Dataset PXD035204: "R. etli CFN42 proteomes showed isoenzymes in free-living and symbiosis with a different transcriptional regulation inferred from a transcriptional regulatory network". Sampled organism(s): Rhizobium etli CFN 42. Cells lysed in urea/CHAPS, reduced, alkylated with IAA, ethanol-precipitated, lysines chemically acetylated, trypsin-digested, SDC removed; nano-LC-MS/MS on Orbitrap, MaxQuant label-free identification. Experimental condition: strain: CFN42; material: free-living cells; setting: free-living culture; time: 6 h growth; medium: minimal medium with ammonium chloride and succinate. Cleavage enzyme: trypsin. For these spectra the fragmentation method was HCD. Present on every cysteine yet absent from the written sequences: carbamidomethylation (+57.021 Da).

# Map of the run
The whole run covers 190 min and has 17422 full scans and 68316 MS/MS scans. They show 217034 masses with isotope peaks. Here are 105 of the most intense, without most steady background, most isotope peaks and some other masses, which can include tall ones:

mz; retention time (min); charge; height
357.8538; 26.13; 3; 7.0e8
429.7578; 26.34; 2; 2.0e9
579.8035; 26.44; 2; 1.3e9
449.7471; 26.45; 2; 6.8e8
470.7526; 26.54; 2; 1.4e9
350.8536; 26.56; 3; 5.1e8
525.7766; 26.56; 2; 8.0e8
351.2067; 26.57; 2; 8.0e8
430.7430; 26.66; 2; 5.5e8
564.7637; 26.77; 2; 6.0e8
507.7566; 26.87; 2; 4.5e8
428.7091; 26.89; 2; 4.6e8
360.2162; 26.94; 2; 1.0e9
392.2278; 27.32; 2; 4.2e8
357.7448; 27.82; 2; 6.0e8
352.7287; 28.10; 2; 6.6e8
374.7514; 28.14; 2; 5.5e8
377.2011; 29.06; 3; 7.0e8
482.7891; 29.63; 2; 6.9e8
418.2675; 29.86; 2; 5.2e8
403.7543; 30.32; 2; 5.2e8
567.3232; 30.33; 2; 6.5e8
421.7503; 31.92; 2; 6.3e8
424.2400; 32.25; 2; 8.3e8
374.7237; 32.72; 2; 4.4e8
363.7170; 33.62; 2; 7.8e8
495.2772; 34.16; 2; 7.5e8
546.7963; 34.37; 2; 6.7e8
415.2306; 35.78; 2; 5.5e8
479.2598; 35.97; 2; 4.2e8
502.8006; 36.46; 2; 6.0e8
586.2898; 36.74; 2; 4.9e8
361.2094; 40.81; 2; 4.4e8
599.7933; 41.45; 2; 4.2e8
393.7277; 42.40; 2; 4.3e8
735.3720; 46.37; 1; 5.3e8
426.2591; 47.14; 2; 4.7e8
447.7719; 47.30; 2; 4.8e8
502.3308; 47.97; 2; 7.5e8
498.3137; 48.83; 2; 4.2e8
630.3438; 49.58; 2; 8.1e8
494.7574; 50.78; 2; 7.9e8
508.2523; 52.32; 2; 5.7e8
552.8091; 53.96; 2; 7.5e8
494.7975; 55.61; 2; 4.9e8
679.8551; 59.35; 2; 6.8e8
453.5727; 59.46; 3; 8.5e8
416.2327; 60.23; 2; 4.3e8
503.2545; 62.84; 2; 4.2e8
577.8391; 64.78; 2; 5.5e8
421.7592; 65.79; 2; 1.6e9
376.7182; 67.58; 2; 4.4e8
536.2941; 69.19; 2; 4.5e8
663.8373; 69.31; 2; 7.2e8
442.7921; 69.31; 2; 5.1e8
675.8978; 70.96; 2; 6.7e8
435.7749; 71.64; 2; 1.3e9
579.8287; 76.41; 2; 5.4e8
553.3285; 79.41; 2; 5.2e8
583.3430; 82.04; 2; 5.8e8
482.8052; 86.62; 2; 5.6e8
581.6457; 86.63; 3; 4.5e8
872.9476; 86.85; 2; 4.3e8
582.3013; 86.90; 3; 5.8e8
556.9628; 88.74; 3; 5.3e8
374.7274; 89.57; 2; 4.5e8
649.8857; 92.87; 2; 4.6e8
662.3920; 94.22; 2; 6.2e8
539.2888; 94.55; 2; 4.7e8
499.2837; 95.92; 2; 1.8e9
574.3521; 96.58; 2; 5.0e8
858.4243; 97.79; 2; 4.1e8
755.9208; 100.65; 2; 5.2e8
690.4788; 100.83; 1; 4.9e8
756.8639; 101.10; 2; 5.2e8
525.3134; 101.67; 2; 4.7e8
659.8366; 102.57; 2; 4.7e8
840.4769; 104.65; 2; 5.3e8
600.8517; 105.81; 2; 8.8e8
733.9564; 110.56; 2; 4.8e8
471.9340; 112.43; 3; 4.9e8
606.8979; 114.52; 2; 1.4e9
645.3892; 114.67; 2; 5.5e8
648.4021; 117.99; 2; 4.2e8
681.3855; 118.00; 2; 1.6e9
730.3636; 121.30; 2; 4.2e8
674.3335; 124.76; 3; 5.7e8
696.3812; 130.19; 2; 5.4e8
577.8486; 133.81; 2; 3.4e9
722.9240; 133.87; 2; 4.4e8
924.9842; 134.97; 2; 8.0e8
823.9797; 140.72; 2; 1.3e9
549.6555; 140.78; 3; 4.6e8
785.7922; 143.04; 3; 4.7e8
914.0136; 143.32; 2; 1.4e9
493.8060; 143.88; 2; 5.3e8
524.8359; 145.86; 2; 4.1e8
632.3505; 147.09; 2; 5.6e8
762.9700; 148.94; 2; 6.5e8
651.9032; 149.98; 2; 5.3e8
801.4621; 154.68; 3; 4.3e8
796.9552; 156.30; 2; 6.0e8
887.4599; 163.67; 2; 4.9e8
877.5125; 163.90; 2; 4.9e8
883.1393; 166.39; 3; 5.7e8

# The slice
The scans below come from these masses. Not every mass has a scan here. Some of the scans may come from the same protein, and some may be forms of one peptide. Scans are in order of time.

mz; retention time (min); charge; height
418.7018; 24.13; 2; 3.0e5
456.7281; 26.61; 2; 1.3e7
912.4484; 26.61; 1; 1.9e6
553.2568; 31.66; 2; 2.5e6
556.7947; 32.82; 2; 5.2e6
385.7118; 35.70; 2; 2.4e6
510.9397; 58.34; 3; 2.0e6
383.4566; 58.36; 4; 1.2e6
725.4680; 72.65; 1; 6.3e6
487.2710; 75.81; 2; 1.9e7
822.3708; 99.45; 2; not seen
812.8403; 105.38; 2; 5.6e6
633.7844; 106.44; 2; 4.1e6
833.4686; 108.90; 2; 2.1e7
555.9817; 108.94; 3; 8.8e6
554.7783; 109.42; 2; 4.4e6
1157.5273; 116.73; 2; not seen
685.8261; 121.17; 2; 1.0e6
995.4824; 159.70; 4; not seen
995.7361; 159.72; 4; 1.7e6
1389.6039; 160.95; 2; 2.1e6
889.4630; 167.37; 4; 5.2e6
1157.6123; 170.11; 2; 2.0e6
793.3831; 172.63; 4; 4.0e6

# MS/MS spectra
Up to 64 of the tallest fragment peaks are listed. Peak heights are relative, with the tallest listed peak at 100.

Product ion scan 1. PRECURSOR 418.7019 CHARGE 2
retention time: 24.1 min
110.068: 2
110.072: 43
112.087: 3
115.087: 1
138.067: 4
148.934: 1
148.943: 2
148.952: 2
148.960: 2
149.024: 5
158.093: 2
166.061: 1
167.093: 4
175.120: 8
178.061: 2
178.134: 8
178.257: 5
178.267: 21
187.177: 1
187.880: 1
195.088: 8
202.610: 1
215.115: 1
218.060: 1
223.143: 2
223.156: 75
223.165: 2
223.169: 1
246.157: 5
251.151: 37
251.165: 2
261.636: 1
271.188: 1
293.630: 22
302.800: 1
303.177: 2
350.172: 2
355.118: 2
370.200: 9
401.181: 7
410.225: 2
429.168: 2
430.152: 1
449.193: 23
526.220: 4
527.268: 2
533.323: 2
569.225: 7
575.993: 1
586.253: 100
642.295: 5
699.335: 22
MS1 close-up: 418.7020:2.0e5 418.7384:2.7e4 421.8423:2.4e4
Labelled peaks: [(175.120, "y1 +R"), (449.193, "y4 +GCG"), (586.253, "y5 +H"), (293.630, "y5^2"), (699.335, "y6 +I"), (350.172, "y6^2"), (251.151, "b2 +HI"), (158.093, "y1-NH3"), (215.115, "y2-NH3"), (569.225, "y5-NH3"), (370.200, "b3-H2O"), (223.156, "a2"), (167.093, "HG-CO internal"), (195.088, "HG internal"), (218.060, "GC internal"), (355.118, "HGC internal"), (110.072, "Imm-H"), (112.087, "Imm-R-NH3")]
Leading candidate: HIHGCGR - 0.95
Source protein: Sarcosine oxidase delta subunit protein (soxDch, Q2K479)

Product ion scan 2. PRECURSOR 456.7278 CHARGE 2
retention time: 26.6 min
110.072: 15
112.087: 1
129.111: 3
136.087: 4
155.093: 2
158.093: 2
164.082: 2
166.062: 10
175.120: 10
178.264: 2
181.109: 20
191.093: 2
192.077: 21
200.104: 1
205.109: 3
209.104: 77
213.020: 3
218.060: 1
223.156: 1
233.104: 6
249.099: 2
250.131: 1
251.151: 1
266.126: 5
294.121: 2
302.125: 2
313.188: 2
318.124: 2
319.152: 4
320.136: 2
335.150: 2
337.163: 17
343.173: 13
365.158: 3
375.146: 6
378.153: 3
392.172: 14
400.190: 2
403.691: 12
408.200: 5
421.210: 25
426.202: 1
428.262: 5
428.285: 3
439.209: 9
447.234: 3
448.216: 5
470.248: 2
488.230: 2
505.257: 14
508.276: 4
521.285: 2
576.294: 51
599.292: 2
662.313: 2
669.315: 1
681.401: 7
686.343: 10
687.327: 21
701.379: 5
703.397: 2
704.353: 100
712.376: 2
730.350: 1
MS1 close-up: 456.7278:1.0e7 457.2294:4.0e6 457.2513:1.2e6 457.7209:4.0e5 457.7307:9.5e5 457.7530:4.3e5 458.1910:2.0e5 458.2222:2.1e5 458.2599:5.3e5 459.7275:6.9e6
Labelled peaks: [(175.120, "y1 +R"), (335.150, "y2 +C"), (392.172, "y3 +G"), (505.257, "y4 +I"), (576.294, "y5 +A"), (704.353, "y6 +Q"), (421.210, "y7^2 +H"), (209.104, "b2 +AH"), (337.163, "b3 +Q"), (408.200, "b4 +A"), (521.285, "b5 +I"), (158.093, "y1-NH3"), (318.124, "y2-NH3"), (375.146, "y3-NH3"), (488.230, "y4-NH3"), (687.327, "y6-NH3"), (191.093, "b2-H2O"), (319.152, "b3-H2O"), (320.136, "b3-NH3"), (181.109, "a2"), (448.216, "parent-NH3^2"), (218.060, "GC internal"), (266.126, "HQ internal"), (110.072, "Imm-H"), (112.087, "Imm-R-NH3")]
Leading candidate: AHQAIGCR - 0.99
Source protein: D-alanine--D-alanine ligase (ddlB, Q2K6C5)
Apparently also in the isolation window: QALEASHR (2+), giving b2 200.104, b3 313.188, y4 470.248, y5 599.292, y6 712.376

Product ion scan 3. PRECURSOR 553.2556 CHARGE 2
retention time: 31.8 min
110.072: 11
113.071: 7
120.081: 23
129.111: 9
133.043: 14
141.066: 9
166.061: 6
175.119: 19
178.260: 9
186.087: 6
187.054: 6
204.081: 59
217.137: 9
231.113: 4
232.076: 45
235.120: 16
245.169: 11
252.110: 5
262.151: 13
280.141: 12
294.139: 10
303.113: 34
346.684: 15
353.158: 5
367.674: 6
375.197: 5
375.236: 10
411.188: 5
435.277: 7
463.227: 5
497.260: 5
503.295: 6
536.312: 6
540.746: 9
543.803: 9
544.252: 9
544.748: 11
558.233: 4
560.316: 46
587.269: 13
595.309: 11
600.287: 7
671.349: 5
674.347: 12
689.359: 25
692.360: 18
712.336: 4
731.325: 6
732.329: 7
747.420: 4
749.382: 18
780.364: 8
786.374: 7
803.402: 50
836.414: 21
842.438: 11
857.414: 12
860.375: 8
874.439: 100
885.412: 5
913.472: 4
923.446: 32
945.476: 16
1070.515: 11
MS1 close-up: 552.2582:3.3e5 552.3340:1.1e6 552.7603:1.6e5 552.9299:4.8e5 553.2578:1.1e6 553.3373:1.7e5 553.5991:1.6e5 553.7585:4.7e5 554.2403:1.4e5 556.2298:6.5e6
Labelled peaks: [(175.119, "y1 +R"), (262.151, "y2 +S"), (375.236, "y3 +L"), (503.295, "y4 +Q"), (560.316, "y5 +G"), (689.359, "y6 +E"), (803.402, "y7 +N"), (874.439, "y8 +A"), (945.476, "y9 +A"), (232.076, "b2 +CA"), (303.113, "b3 +A"), (671.349, "y6-H2O"), (786.374, "y7-NH3"), (857.414, "y8-NH3"), (133.043, "a1"), (204.081, "a2"), (544.252, "parent-H2O^2"), (544.748, "parent-NH3^2"), (186.087, "AN internal")]
Leading candidate: CAANEGQLSR - 0.99
Source protein: Rhizobial iron transcriptional regulator protein (rirA, Q2KC87)

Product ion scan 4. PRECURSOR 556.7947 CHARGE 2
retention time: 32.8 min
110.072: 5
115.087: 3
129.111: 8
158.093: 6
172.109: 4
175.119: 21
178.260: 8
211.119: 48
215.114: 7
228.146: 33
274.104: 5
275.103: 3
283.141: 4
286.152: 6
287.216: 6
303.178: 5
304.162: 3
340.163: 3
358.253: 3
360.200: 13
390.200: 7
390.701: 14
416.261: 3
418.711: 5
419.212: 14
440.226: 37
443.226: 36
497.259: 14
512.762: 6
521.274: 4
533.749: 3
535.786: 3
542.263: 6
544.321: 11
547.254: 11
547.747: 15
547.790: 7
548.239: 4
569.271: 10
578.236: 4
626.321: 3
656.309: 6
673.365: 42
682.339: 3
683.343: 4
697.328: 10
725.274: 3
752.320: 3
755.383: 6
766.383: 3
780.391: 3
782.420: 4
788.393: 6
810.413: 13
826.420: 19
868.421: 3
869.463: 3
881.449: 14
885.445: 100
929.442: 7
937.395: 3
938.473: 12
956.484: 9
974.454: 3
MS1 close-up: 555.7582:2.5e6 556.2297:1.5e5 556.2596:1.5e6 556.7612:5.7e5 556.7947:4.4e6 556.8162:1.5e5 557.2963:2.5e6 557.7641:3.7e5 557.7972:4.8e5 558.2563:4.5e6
Labelled peaks: [(175.119, "y1 +R"), (303.178, "y3 +AG"), (416.261, "y4 +L"), (544.321, "y5 +Q"), (673.365, "y6 +E"), (788.393, "y7 +D"), (885.445, "y8 +P"), (443.226, "y8^2"), (521.274, "y9^2 +R"), (228.146, "b2 +AR"), (440.226, "b4 +PD"), (569.271, "b5 +E"), (697.328, "b6 +Q"), (810.413, "b7 +L"), (881.449, "b8 +A"), (938.473, "b9 +G"), (158.093, "y1-NH3"), (215.114, "y2-NH3"), (286.152, "y3-NH3"), (868.421, "y8-NH3"), (512.762, "y9-NH3^2"), (211.119, "b2-NH3"), (340.163, "b6-H2O^2"), (782.420, "a7"), (547.790, "parent-H2O^2")]
Leading candidate: ARPDEQLAGR - 0.99
Source protein: LPS-assembly protein LptD (lptD, Q2KA81)

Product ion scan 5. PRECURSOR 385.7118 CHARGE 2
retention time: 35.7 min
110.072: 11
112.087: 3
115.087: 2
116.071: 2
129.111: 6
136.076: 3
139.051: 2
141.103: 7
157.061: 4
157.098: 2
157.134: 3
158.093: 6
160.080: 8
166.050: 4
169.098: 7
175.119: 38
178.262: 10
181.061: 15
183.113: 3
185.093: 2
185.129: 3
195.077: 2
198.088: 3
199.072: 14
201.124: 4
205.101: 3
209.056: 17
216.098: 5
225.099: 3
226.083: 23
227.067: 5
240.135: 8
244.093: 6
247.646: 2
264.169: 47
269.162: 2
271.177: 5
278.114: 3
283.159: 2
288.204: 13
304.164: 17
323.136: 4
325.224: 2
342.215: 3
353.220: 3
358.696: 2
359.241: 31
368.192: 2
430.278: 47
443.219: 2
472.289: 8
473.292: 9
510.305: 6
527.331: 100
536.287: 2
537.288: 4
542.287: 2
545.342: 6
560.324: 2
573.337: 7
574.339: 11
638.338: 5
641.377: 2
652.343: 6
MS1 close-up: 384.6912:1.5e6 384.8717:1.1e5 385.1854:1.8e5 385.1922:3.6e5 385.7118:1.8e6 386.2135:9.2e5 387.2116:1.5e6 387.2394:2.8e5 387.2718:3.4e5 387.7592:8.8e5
Labelled peaks: [(175.119, "y1 +R"), (288.204, "y2 +L"), (359.241, "y3 +A"), (430.278, "y4 +A"), (527.331, "y5 +P"), (264.169, "y5^2"), (641.377, "y6 +N"), (244.093, "b2 +EN"), (158.093, "y1-NH3"), (271.177, "y2-NH3"), (342.215, "y3-NH3"), (510.305, "y5-NH3"), (226.083, "b2-H2O"), (227.067, "b2-NH3"), (323.136, "b3-H2O"), (216.098, "a2"), (141.103, "PA-CO internal"), (157.134, "AL-CO internal"), (169.098, "PA internal"), (185.129, "AL internal"), (240.135, "PAA internal"), (353.220, "PAAL internal"), (112.087, "Imm-R-NH3")]
Leading candidate: ENPAALR - 0.50; or ENPAAIR - 0.50
Source protein: Na(+)/H(+) antiporter NhaA (nhaA, Q2KCN1)

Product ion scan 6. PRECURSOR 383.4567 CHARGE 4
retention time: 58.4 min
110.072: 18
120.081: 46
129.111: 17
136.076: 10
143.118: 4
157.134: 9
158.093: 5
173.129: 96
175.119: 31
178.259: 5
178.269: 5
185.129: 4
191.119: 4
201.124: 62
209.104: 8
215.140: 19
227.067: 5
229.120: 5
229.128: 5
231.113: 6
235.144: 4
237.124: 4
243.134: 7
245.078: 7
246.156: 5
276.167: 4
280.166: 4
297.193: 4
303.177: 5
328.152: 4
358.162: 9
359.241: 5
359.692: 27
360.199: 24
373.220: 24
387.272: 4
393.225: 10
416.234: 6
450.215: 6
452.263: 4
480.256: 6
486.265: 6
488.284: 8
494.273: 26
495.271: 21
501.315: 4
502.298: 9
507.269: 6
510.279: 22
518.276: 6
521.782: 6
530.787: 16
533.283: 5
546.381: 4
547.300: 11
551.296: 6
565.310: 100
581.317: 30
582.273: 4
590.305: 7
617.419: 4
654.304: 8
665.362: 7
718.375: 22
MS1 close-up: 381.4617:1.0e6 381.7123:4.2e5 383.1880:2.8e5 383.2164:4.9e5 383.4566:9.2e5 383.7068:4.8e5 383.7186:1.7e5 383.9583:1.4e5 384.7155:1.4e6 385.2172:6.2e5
Labelled peaks: [(175.119, "y1 +R"), (276.167, "y2 +T"), (373.220, "y3 +P"), (510.279, "y4 +H"), (581.317, "y5 +A"), (718.375, "y6 +H"), (359.692, "y6^2"), (416.234, "y7^2 +I"), (495.271, "y9^2 +GT"), (530.787, "y10^2 +A"), (243.134, "b2 +LE"), (358.162, "b3 +D"), (158.093, "y1-NH3"), (486.265, "y9-H2O^2"), (521.782, "y10-H2O^2"), (215.140, "a2"), (110.072, "Imm-H")]
Leading candidate: LEDIAGTIHAHPTR - 0.99
Source protein: Dihydrolipoyl dehydrogenase (lpdAc, Q2K1B8)

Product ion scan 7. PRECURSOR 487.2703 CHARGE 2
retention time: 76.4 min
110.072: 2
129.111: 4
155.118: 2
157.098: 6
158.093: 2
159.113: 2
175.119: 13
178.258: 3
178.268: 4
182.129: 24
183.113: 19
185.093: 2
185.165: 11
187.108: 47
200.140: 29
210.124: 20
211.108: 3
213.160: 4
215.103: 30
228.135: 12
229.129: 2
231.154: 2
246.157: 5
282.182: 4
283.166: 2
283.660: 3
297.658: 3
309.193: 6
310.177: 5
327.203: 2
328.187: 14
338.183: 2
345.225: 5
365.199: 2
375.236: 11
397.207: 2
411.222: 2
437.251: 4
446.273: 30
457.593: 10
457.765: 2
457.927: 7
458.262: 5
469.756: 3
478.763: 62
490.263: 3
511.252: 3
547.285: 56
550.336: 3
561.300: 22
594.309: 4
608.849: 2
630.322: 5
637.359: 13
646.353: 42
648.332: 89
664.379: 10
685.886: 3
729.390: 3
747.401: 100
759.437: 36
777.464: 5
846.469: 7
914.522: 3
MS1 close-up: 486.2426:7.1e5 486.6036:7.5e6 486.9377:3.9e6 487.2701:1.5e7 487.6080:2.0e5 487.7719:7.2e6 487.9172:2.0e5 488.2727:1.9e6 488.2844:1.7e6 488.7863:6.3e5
Labelled peaks: [(175.119, "y1 +R"), (375.236, "y3 +TV"), (490.263, "y4 +D"), (547.285, "y5 +G"), (646.353, "y6 +V"), (759.437, "y7 +L"), (215.103, "b2 +DV"), (328.187, "b3 +L"), (158.093, "y1-NH3"), (310.177, "b3-H2O"), (187.108, "a2")]
Leading candidate: DVLVGDTVR - 0.99
Source protein: Conjugal transfer protein G (trbG, Q2K2Q4)

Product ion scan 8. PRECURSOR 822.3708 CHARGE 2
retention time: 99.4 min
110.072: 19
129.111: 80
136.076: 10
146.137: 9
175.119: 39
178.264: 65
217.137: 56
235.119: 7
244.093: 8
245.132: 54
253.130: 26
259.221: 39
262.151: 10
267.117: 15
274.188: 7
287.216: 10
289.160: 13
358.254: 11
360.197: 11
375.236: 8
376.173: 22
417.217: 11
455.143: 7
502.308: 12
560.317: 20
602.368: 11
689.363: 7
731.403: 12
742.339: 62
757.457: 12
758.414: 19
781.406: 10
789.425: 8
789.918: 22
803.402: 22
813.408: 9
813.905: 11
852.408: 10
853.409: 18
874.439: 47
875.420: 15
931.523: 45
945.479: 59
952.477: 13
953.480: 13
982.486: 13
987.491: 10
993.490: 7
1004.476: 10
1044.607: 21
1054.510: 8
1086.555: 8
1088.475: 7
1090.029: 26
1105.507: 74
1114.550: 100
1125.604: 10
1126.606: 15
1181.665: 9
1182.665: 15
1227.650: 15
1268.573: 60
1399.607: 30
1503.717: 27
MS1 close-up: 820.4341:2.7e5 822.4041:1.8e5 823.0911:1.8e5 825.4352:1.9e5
Against scan 3, this peptide measures about 538.23 Da heavier. The peaks in common include that scan's y1, y2, y3, y5, y6, y7, y8 and y9.
Labelled peaks: [(175.119, "y1 +R"), (262.151, "y2 +S"), (375.236, "y3 +L"), (560.317, "y5 +GQ"), (689.363, "y6 +E"), (803.402, "y7 +N"), (874.439, "y8 +A"), (945.479, "y9 +A"), (1105.507, "y10 +C"), (1268.573, "y11 +Y"), (1399.607, "y12 +M"), (245.132, "b2 +ML"), (376.173, "b3 +M"), (1088.475, "y10-NH3"), (217.137, "a2"), (455.143, "MYC internal"), (136.076, "Imm-Y")]
Leading candidate: MLMYCAANEGQLSR - 0.99
Source protein: Rhizobial iron transcriptional regulator protein (rirA, Q2KC87)

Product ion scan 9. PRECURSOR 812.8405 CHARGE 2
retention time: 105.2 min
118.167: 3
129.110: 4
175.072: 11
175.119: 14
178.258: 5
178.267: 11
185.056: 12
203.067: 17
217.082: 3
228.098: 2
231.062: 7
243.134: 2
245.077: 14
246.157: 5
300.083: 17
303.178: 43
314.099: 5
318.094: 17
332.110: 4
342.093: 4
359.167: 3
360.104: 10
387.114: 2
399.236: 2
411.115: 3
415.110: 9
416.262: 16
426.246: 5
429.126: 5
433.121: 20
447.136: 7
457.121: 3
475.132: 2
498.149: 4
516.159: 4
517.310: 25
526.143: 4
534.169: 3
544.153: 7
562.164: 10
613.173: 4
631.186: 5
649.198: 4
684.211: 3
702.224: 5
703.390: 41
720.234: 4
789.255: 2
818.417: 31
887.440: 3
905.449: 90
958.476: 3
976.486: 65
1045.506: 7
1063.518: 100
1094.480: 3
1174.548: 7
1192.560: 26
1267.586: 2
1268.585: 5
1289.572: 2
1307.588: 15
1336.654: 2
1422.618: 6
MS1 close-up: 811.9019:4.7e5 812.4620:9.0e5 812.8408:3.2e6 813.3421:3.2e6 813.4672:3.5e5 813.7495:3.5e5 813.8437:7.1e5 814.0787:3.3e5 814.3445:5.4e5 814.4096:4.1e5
Labelled peaks: [(175.119, "y1 +R"), (246.157, "y2 +A"), (303.178, "y3 +G"), (416.262, "y4 +I"), (517.310, "y5 +T"), (703.390, "y6 +W"), (818.417, "y7 +D"), (905.449, "y8 +S"), (976.486, "y9 +A"), (1063.518, "y10 +S"), (1192.560, "y11 +E"), (1307.588, "y12 +D"), (1422.618, "y13 +D"), (203.067, "b2 +DS"), (318.094, "b3 +D"), (433.121, "b4 +D"), (562.164, "b5 +E"), (649.198, "b6 +S"), (720.234, "b7 +A"), (399.236, "y4-NH3"), (887.440, "y8-H2O"), (958.476, "y9-H2O"), (1045.506, "y10-H2O"), (1174.548, "y11-H2O"), (1289.572, "y12-H2O"), (185.056, "b2-H2O"), (300.083, "b3-H2O"), (415.110, "b4-H2O"), (544.153, "b5-H2O"), (631.186, "b6-H2O"), (702.224, "b7-H2O"), (789.255, "b8-H2O"), (175.072, "a2"), (534.169, "a5"), (217.082, "ES internal"), (231.062, "DD internal"), (245.077, "DE internal"), (314.099, "DES-H2O internal"), (332.110, "DES internal"), (342.093, "DDE-H2O internal"), (360.104, "DDE internal"), (447.136, "SDDE internal")]
Leading candidate: DSDDESASDWTIGAR - 0.99
Source protein: LPS-assembly protein LptD (lptD, Q2KA81)

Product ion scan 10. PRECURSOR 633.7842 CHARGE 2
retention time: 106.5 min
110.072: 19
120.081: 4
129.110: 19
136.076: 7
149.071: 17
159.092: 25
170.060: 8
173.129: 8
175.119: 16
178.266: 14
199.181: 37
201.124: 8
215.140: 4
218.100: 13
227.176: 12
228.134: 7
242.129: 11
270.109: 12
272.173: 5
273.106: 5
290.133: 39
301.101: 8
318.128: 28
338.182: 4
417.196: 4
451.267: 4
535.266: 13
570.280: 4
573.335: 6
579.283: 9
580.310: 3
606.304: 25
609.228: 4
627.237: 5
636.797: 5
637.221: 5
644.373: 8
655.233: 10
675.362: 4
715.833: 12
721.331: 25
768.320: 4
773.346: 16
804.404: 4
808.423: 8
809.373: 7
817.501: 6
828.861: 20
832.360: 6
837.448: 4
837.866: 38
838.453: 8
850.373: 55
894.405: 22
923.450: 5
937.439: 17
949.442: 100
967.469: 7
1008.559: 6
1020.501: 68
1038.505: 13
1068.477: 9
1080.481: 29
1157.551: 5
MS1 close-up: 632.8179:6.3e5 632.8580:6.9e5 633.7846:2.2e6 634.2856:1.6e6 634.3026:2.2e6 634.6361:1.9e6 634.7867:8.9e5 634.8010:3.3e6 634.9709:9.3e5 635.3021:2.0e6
Labelled peaks: [(175.119, "y1 +R"), (535.266, "y4 +SCL"), (606.304, "y5 +A"), (721.331, "y6 +D"), (850.373, "y7 +E"), (949.442, "y8 +V"), (1080.481, "y9 +M"), (318.128, "b2 +WM"), (417.196, "b3 +V"), (832.360, "y7-H2O"), (290.133, "a2"), (159.092, "Imm-W")]
Leading candidate: WMVEDASCLR - 0.99
Source protein: D-alanine--D-alanine ligase (ddlB, Q2K6C5)
Apparently also in the isolation window: ILEDSADHPDVEELYR (3+), giving b2 227.176, y2 338.182, y3 451.267, y4 580.310, y6 808.423, y7 923.450, y8 1020.501

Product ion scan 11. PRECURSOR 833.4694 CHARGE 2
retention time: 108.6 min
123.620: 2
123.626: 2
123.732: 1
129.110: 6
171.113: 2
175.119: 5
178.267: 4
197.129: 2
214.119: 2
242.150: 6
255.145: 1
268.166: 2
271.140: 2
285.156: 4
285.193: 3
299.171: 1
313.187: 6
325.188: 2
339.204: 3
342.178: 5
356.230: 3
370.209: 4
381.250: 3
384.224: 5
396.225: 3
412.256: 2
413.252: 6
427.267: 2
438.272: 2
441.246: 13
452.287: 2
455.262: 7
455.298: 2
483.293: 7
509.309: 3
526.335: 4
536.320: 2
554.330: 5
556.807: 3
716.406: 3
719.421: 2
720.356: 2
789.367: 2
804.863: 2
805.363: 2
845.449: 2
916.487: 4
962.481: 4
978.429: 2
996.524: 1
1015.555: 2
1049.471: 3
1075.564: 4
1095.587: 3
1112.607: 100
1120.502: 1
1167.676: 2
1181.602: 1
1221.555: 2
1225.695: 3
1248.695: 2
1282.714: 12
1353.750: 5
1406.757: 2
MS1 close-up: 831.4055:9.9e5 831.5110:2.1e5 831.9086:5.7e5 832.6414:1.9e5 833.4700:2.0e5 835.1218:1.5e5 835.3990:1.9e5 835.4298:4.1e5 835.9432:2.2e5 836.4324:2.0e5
Labelled peaks: [(175.119, "y1 +R"), (716.406, "y6"), (845.449, "y7 +E"), (916.487, "y8 +A"), (1015.555, "y9 +V"), (1112.607, "y10 +P"), (556.807, "y10^2"), (1225.695, "y11 +I"), (1282.714, "y12 +G"), (1353.750, "y13 +A"), (171.113, "b2 +VA"), (242.150, "b3 +A"), (313.187, "b4 +A"), (384.224, "b5 +A"), (441.246, "b6 +G"), (554.330, "b7 +I"), (1095.587, "y10-NH3"), (536.320, "b7-H2O"), (285.193, "a4"), (356.230, "a5"), (413.252, "a6"), (526.335, "a7"), (197.129, "PV internal"), (214.119, "AAA internal"), (268.166, "GIP internal"), (271.140, "AAAG internal"), (285.156, "AAAA internal"), (339.204, "AGIP internal"), (381.250, "IPVA internal"), (455.262, "QVIN internal")]
Leading candidate: VAAAAGIPVAESQVINR - 0.99
Source protein: D-alanine--D-alanine ligase (ddlB, Q2K6C5)

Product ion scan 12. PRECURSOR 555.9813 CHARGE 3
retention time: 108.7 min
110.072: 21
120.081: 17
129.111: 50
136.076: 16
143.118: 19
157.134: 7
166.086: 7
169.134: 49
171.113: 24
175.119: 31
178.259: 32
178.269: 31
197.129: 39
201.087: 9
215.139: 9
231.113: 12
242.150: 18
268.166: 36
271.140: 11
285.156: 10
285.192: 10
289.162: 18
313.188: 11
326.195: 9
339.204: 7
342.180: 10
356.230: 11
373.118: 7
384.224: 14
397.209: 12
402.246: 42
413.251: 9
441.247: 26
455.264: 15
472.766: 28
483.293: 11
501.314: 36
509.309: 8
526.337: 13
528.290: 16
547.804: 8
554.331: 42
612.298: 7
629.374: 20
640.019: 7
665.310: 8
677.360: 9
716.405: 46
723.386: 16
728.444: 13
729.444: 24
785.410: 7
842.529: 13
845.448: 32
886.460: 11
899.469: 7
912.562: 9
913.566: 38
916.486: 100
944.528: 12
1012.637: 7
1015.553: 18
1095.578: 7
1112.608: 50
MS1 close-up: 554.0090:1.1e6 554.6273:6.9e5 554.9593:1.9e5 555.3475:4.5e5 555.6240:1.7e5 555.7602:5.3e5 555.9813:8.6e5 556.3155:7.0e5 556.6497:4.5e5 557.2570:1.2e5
Same neutral mass as scan 11, in a different charge state and at about the same time. The peaks in common include that scan's b6, b7, y1, y6, y7, y8, y9 and y10.
Labelled peaks: [(175.119, "y1 +R"), (289.162, "y2 +N"), (402.246, "y3 +I"), (501.314, "y4 +V"), (629.374, "y5 +Q"), (716.405, "y6 +S"), (845.448, "y7 +E"), (916.486, "y8 +A"), (1015.553, "y9 +V"), (1112.608, "y10 +P"), (171.113, "b2 +VA"), (242.150, "b3 +A"), (313.188, "b4 +A"), (384.224, "b5 +A"), (441.247, "b6 +G"), (554.331, "b7 +I"), (1095.578, "y10-NH3"), (547.804, "y10-H2O^2"), (143.118, "a2"), (285.192, "a4"), (356.230, "a5"), (413.251, "a6"), (526.337, "a7"), (169.134, "PV-CO internal"), (197.129, "PV internal"), (201.087, "AE internal"), (268.166, "GIP internal"), (271.140, "AAAG internal"), (285.156, "AAAA internal"), (339.204, "AGIP internal"), (397.209, "PVAE internal"), (455.264, "QVIN internal"), (612.298, "PVAESQ internal")]
Leading candidate: VAAAAGIPVAESQVINR - 0.99
Source protein: D-alanine--D-alanine ligase (ddlB, Q2K6C5)

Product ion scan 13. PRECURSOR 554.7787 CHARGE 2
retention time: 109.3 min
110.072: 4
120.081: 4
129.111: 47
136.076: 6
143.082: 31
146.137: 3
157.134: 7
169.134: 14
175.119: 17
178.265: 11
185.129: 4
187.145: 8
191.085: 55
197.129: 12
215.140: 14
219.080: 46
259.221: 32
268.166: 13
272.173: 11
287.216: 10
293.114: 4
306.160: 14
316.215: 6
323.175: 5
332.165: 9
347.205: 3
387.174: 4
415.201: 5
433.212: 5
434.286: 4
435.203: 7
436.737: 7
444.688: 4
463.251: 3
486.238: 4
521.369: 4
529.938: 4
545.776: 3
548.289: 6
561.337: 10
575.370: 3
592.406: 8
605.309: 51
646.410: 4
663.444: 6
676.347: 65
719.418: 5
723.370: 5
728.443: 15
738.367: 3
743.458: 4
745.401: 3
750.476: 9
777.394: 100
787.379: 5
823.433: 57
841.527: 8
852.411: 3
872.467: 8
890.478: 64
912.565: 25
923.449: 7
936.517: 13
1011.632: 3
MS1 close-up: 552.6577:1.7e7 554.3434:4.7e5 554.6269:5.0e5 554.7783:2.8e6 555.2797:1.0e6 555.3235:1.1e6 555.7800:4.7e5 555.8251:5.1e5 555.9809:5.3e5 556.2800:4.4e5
Labelled peaks: [(175.119, "y1 +R"), (306.160, "y2 +M"), (435.203, "y3 +E"), (548.289, "y4 +L"), (605.309, "y5 +G"), (676.347, "y6 +A"), (777.394, "y7 +T"), (890.478, "y8 +L"), (219.080, "b2 +SM"), (332.165, "b3 +L"), (433.212, "b4 +T"), (872.467, "y8-H2O"), (436.737, "y8-H2O^2"), (415.201, "b4-H2O"), (486.238, "b5-H2O"), (191.085, "a2"), (545.776, "parent-H2O^2"), (187.145, "LT-CO internal"), (197.129, "LT-H2O internal"), (215.140, "LT internal")]
Leading candidate: SMLTAGLEMR - 0.99
Source protein: LPS-assembly protein LptD (lptD, Q2KA81)

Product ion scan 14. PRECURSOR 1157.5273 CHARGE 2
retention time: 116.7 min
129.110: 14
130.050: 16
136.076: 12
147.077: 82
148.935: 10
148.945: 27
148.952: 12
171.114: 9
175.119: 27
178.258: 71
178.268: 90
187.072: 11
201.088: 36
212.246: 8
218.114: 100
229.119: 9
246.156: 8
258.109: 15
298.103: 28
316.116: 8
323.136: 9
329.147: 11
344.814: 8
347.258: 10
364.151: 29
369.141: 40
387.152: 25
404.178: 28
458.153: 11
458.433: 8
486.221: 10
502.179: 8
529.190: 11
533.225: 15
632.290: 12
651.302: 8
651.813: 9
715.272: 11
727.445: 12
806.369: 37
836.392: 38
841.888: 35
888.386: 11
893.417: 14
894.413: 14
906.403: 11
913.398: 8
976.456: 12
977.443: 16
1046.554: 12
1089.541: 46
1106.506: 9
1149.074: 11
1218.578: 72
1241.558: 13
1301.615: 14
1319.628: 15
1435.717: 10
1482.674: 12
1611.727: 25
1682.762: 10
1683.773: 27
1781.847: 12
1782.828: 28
Labelled peaks: [(147.077, "y1 +Q"), (218.114, "y2 +A"), (404.178, "y4 +GE"), (533.225, "y5 +E"), (632.290, "y6 +V"), (171.114, "b2 +IG"), (836.392, "b8"), (893.417, "b9 +G"), (1089.541, "b11 +PV"), (1218.578, "b12 +E"), (1319.628, "b13 +T"), (1611.727, "b15 +YE"), (806.369, "b15^2"), (1682.762, "b16 +A"), (841.888, "b16^2"), (1781.847, "b17 +V"), (130.050, "y1-NH3"), (201.088, "y2-NH3"), (329.147, "y3-H2O"), (387.152, "y4-NH3"), (1301.615, "b13-H2O"), (187.072, "EG internal"), (229.119, "VE internal"), (258.109, "EQ internal"), (298.103, "EGE-H2O internal"), (316.116, "EGE internal"), (364.151, "YEA internal"), (136.076, "Imm-Y"), (894.413, "b9 13C")]
Leading candidate: IGAEAEQHGPVETYEAVEGEAQ - 0.99
Source protein: Sarcosine oxidase delta subunit protein (soxDch, Q2K479)

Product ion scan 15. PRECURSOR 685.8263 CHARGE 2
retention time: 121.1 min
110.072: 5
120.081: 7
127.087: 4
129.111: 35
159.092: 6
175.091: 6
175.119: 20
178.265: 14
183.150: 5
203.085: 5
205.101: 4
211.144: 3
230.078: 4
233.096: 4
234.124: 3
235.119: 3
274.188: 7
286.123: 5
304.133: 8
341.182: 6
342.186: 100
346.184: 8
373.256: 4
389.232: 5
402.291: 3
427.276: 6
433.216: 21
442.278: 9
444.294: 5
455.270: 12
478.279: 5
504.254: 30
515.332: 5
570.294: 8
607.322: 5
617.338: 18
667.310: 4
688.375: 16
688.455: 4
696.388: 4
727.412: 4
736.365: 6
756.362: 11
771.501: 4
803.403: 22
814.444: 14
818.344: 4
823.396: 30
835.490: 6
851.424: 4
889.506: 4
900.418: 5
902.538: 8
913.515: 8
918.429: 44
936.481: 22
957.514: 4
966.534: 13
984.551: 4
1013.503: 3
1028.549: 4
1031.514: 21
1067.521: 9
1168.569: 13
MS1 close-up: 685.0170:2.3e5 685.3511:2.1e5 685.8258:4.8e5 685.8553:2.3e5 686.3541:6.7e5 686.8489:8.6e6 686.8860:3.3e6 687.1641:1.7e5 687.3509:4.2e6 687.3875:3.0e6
Labelled peaks: [(175.119, "y1 +R"), (274.188, "y2 +V"), (478.279, "y4 +GF"), (607.322, "y5 +E"), (736.365, "y6 +E"), (823.396, "y7 +S"), (936.481, "y8 +L"), (1067.521, "y9 +M"), (1168.569, "y10 +T"), (203.085, "b2 +AM"), (304.133, "b3 +T"), (286.123, "b3-H2O"), (175.091, "a2"), (120.081, "Imm-F")]
Leading candidate: AMTMLSEEGFVR - 0.99
Source protein: Dihydrolipoyl dehydrogenase (lpdAc, Q2K1B8)

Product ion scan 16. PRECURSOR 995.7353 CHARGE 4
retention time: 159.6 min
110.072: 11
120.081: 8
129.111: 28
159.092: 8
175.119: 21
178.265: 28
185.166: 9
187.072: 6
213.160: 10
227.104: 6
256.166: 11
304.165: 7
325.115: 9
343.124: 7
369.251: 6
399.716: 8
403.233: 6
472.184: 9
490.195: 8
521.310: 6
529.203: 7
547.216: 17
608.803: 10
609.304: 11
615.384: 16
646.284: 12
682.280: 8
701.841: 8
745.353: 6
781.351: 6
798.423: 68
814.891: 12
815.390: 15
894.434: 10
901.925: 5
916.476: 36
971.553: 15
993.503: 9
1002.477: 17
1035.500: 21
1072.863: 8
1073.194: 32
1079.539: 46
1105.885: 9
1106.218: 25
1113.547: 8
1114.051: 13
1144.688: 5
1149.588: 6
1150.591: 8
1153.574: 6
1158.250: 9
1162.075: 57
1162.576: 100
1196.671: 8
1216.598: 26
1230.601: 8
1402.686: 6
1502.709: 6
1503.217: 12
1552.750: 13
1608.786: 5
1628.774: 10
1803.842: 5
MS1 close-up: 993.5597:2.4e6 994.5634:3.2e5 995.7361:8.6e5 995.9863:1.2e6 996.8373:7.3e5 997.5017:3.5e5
Labelled peaks: [(175.119, "y1 +R"), (304.165, "y2 +E"), (403.233, "y3 +V"), (615.384, "y5 +VL"), (916.476, "y8 +GED"), (1079.539, "y9 +Y"), (1216.598, "y10 +H"), (608.803, "y10^2"), (1402.686, "y11 +W"), (701.841, "y11^2"), (1628.774, "y13 +PE"), (814.891, "y13^2"), (901.925, "y15^2 +SS"), (1113.547, "y19^2"), (1162.075, "y20^2 +P"), (1230.601, "y21^2 +H"), (1502.709, "y26^2"), (1608.786, "y28^2 +IV"), (1072.863, "y28^3"), (1105.885, "y29^3 +V"), (187.072, "b2 +EG"), (343.124, "b4-H2O"), (490.195, "b5-H2O"), (547.216, "b6-H2O"), (646.284, "b7-H2O"), (745.353, "b8-H2O"), (185.166, "VI-CO internal"), (213.160, "VI internal"), (227.104, "PE internal"), (256.166, "GVV internal"), (369.251, "GVVI internal"), (521.310, "PPQVV internal"), (110.072, "Imm-H"), (120.081, "Imm-F"), (159.092, "Imm-W"), (609.304, "y10^2 13C"), (815.390, "y13^2 13C"), (1073.194, "y28^3 13C"), (1106.218, "y29^3 13C"), (1114.051, "y19^2 13C"), (1162.576, "y20^2 13C"), (1503.217, "y26^2 13C")]
Leading candidate: EGSSFGVVIVTEDQAHPPQVVSSPEWHYGEDVLVER at M+1 - 0.90
Source protein: D-alanine--D-alanine ligase (ddlB, Q2K6C5)

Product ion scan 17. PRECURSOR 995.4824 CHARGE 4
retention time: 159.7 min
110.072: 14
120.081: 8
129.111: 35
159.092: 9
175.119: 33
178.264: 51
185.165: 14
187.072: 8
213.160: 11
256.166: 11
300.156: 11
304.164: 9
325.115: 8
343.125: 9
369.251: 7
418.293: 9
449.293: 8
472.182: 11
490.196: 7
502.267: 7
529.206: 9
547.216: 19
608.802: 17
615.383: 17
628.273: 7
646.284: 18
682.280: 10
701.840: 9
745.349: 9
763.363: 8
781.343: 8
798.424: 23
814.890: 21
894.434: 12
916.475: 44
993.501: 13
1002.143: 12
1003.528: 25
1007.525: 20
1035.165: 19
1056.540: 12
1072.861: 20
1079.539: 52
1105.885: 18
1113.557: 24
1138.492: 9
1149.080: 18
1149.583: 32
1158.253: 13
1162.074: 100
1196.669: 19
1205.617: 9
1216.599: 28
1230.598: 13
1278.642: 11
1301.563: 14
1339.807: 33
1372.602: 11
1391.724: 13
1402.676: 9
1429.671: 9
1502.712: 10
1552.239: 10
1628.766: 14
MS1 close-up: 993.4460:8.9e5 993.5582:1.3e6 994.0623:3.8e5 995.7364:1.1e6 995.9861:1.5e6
Labelled peaks: [(175.119, "y1 +R"), (304.164, "y2 +E"), (615.383, "y5 +VLV"), (916.475, "y8 +GED"), (1079.539, "y9 +Y"), (1216.599, "y10 +H"), (608.802, "y10^2"), (1402.676, "y11 +W"), (701.840, "y11^2"), (1628.766, "y13 +PE"), (814.890, "y13^2"), (1113.557, "y19^2"), (1162.074, "y20^2 +P"), (1230.598, "y21^2 +H"), (1502.712, "y26^2"), (1002.143, "y26^3"), (1552.239, "y27^2 +V"), (1035.165, "y27^3"), (1072.861, "y28^3 +I"), (1105.885, "y29^3 +V"), (187.072, "b2 +EG"), (763.363, "b8"), (1205.617, "b12"), (343.125, "b4-H2O"), (490.196, "b5-H2O"), (547.216, "b6-H2O"), (646.284, "b7-H2O"), (745.349, "b8-H2O"), (185.165, "VI-CO internal"), (213.160, "VI internal"), (256.166, "GVV internal"), (369.251, "GVVI internal"), (110.072, "Imm-H"), (120.081, "Imm-F"), (159.092, "Imm-W")]
Leading candidate: EGSSFGVVIVTEDQAHPPQVVSSPEWHYGEDVLVER - 0.90
Source protein: D-alanine--D-alanine ligase (ddlB, Q2K6C5)

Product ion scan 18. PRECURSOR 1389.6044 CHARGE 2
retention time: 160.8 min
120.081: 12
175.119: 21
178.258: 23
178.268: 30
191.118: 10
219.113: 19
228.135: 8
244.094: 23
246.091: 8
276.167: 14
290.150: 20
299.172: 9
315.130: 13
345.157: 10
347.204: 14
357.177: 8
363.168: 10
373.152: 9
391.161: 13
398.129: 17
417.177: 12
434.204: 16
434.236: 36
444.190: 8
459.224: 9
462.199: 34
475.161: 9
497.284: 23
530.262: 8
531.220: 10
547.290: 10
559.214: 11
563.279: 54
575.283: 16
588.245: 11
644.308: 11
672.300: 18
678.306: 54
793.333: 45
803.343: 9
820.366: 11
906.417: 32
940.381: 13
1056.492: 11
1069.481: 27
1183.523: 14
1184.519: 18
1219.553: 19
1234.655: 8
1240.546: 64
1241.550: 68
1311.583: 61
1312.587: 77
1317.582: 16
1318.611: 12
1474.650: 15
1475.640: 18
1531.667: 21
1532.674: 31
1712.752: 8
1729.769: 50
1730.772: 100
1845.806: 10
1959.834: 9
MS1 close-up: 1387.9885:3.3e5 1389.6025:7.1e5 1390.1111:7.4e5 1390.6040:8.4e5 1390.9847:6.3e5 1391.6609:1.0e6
Labelled peaks: [(175.119, "y1 +R"), (276.167, "y2 +T"), (347.204, "y3 +A"), (434.236, "y4 +S"), (563.279, "y5 +E"), (678.306, "y6 +D"), (793.333, "y7 +D"), (906.417, "y8 +L"), (1069.481, "y9 +Y"), (1183.523, "y10 +N"), (1240.546, "y11 +G"), (1311.583, "y12 +A"), (1474.650, "y13 +Y"), (1531.667, "y14 +G"), (1729.769, "y16 +PT"), (244.094, "b3 +GDA"), (391.161, "b4 +F"), (462.199, "b5 +A"), (575.283, "b6 +L"), (820.366, "b8 +NM"), (1712.752, "y16-NH3"), (373.152, "b4-H2O"), (444.190, "b5-H2O"), (672.300, "b7-NH3"), (803.343, "b8-NH3"), (363.168, "a4"), (434.204, "a5"), (547.290, "a6"), (191.118, "AF-CO internal"), (219.113, "AF internal"), (228.135, "LN internal"), (246.091, "NM internal"), (290.150, "AFA internal"), (299.172, "ALN internal"), (475.161, "NMND internal"), (120.081, "Imm-F"), (1184.519, "y10 13C"), (1241.550, "y11 13C"), (1312.587, "y12 13C"), (1532.674, "y14 13C"), (1730.772, "y16 13C")]
Leading candidate: GDAFALNMNDPTGYAGNYLDDESATR - 0.99
Source protein: LPS-assembly protein LptD (lptD, Q2KA81)

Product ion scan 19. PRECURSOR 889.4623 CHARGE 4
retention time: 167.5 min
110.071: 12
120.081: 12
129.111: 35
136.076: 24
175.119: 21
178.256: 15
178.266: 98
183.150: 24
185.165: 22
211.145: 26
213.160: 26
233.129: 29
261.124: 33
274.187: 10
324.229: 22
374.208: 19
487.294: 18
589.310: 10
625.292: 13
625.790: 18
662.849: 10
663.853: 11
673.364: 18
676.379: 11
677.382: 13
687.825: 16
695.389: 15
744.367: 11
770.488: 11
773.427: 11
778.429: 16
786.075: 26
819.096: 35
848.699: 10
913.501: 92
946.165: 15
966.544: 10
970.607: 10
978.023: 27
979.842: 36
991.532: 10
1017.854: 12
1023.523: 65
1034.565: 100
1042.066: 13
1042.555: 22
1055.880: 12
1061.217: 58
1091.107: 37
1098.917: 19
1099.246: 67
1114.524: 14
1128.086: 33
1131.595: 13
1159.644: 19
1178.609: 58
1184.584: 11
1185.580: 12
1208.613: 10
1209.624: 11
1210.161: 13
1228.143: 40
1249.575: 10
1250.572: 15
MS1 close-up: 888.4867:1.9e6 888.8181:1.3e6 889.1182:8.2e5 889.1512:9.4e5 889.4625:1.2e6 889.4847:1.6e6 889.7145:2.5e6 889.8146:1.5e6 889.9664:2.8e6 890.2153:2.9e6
Labelled peaks: [(175.119, "y1 +R"), (673.364, "y6"), (913.501, "y16^2"), (978.023, "y17^2 +E"), (1034.565, "y18^2 +L"), (1091.107, "y19^2 +I"), (1159.644, "y20^2 +H"), (773.427, "y20^3"), (1210.161, "y21^2 +T"), (946.165, "y25^3"), (979.842, "y26^3 +T"), (1023.523, "y27^3 +M"), (1061.217, "y28^3 +L"), (1098.917, "y29^3 +I"), (848.699, "y30^4 +P"), (261.124, "b2 +YP"), (374.208, "b3 +I"), (487.294, "b4 +L"), (687.825, "b12^2"), (744.367, "b13^2 +I"), (1131.595, "b20-H2O^2"), (233.129, "a2"), (183.150, "PI-CO internal"), (185.165, "IV-CO internal"), (211.145, "PI internal"), (213.160, "IV internal"), (324.229, "PIL internal"), (110.071, "Imm-H"), (136.076, "Imm-Y"), (1099.246, "y29^3 13C")]
Leading candidate: YPILMTTDNSTHILEPIVQIYARPDEQLAGR - 0.90
Source protein: LPS-assembly protein LptD (lptD, Q2KA81)

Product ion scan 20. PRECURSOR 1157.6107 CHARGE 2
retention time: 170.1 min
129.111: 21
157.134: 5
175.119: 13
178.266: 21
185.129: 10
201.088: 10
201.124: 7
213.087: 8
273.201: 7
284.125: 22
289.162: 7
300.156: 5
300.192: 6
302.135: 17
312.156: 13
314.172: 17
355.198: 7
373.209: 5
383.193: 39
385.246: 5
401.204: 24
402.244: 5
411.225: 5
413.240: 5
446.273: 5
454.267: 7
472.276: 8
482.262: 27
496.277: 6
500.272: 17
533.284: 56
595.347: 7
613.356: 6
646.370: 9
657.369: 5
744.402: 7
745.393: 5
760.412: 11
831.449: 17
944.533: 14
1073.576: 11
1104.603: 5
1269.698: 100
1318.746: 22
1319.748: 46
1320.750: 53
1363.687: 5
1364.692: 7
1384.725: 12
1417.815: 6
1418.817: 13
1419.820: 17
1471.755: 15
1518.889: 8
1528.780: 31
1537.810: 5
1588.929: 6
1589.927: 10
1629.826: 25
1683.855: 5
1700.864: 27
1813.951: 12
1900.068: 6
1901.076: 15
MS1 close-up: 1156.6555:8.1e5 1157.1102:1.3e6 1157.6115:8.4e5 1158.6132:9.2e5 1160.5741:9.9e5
Labelled peaks: [(175.119, "y1 +R"), (289.162, "y3 +GG"), (533.284, "y5 +PF"), (646.370, "y6 +L"), (760.412, "y7 +N"), (831.449, "y8 +A"), (944.533, "y9 +L"), (1073.576, "y10 +E"), (1269.698, "y12 +PV"), (1384.725, "y13 +D"), (1471.755, "y14 +S"), (1528.780, "y15 +G"), (1629.826, "y16 +T"), (1700.864, "y17 +A"), (1813.951, "y18 +I"), (201.088, "b2 +AE"), (302.135, "b3 +T"), (401.204, "b4 +V"), (500.272, "b5 +V"), (613.356, "b6 +I"), (284.125, "b3-H2O"), (383.193, "b4-H2O"), (482.262, "b5-H2O"), (595.347, "b6-H2O"), (373.209, "a4"), (472.276, "a5"), (157.134, "IA-CO internal"), (185.129, "IA internal"), (201.124, "TV internal"), (213.087, "DP internal"), (300.192, "TVV internal"), (312.156, "DPV internal"), (314.172, "ELA internal"), (385.246, "VIAT internal"), (413.240, "VELA internal")]
Leading candidate: AETVVIATGSDPVELANLPFGGR at M+1 - 0.99
Source protein: Dihydrolipoyl dehydrogenase (lpdAc, Q2K1B8)

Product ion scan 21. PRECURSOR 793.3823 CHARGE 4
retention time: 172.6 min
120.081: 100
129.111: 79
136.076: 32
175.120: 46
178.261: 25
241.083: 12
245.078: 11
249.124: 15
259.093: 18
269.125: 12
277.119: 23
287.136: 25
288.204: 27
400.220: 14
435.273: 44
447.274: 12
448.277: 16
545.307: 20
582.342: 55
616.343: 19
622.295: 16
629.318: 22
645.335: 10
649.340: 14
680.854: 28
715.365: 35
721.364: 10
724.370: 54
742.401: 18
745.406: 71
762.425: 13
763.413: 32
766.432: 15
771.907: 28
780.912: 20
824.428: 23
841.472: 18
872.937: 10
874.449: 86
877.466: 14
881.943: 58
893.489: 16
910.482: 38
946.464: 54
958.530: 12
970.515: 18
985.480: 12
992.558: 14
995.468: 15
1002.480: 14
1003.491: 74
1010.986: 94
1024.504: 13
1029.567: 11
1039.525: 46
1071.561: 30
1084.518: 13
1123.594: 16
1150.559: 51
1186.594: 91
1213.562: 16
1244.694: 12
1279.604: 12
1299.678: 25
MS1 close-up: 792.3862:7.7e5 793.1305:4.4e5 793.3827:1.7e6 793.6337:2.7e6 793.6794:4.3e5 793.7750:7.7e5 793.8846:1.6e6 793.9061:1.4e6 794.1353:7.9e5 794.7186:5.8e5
Labelled peaks: [(175.120, "y1 +R"), (288.204, "y2 +L"), (435.273, "y3 +F"), (582.342, "y4 +F"), (745.406, "y5 +Y"), (874.449, "y6 +E"), (1003.491, "y7 +E"), (1150.559, "y8 +F"), (1279.604, "y9 +E"), (622.295, "b7"), (721.364, "b8 +V"), (877.466, "b9 +R"), (645.335, "b13^2"), (680.854, "b14^2 +A"), (724.370, "b15^2 +S"), (780.912, "b16^2 +I"), (824.428, "b17^2 +S"), (881.943, "b18^2 +D"), (946.464, "b19^2 +E"), (1010.986, "b20^2 +E"), (1084.518, "b21^2 +F"), (1213.562, "b23^2 +EE"), (985.480, "y7-H2O"), (715.365, "b15-H2O^2"), (771.907, "b16-H2O^2"), (872.937, "b18-H2O^2"), (1002.480, "b20-NH3^2"), (241.083, "EE-H2O internal"), (245.078, "DE internal"), (249.124, "EF-CO internal"), (259.093, "EE internal"), (277.119, "EF internal"), (120.081, "Imm-F"), (136.076, "Imm-Y")]
Leading candidate: GAGDAHIVRPSDIASISDEEFEEYFFLR - 0.99
Source protein: Sarcosine oxidase delta subunit protein (soxDch, Q2K479)

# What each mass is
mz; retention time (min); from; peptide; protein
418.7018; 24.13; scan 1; HIHGCGR; soxDch
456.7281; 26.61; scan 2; AHQAIGCR; ddlB
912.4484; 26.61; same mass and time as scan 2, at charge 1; AHQAIGCR; ddlB
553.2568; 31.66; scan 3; CAANEGQLSR; rirA
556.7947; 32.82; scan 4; ARPDEQLAGR; lptD
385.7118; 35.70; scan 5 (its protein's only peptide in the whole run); ENPAALR (I or L uncertain); nhaA (rests on one peptide)
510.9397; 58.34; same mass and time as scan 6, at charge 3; LEDIAGTIHAHPTR; lpdAc
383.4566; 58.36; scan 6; LEDIAGTIHAHPTR; lpdAc
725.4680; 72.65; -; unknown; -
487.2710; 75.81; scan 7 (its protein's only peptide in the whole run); DVLVGDTVR; trbG (rests on one peptide)
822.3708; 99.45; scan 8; MLMYCAANEGQLSR; rirA
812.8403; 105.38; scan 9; DSDDESASDWTIGAR; lptD
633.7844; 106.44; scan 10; WMVEDASCLR; ddlB
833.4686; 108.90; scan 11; VAAAAGIPVAESQVINR; ddlB
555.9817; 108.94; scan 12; VAAAAGIPVAESQVINR; ddlB
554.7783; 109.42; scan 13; SMLTAGLEMR; lptD
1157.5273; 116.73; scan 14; IGAEAEQHGPVETYEAVEGEAQ; soxDch
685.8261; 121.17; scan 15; AMTMLSEEGFVR; lpdAc
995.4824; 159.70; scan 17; EGSSFGVVIVTEDQAHPPQVVSSPEWHYGEDVLVER; ddlB
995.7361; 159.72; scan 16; EGSSFGVVIVTEDQAHPPQVVSSPEWHYGEDVLVER at M+1; ddlB
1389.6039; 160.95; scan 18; GDAFALNMNDPTGYAGNYLDDESATR; lptD
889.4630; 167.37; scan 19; YPILMTTDNSTHILEPIVQIYARPDEQLAGR; lptD
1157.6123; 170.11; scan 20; AETVVIATGSDPVELANLPFGGR at M+1; lpdAc
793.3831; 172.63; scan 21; GAGDAHIVRPSDIASISDEEFEEYFFLR; soxDch

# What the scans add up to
- Scans 1, 14 and 21: 3 peptides of Sarcosine oxidase delta subunit protein (soxDch, Q2K479). These scans cover residues 20-47, 60-66 and 92-113 of its 113 residues.
- Scans 2, 10, 11, 12, 16 and 17: 4 peptides of D-alanine--D-alanine ligase (ddlB, Q2K6C5). These scans cover residues 104-120, 140-175, 239-246 and 299-308 of its 308 residues.
- Scans 3 and 8: 2 peptides of Rhizobial iron transcriptional regulator protein (rirA, Q2KC87). These scans cover residues 13-26 of its 160 residues.
- Scans 4, 9, 13, 18 and 19: 5 peptides of LPS-assembly protein LptD (lptD, Q2KA81). These scans cover residues 474-540 and 744-758 of its 776 residues.
- Scans 6, 15 and 20: 3 peptides of Dihydrolipoyl dehydrogenase (lpdAc, Q2K1B8). These scans cover residues 140-162, 386-397 and 434-447 of its 465 residues.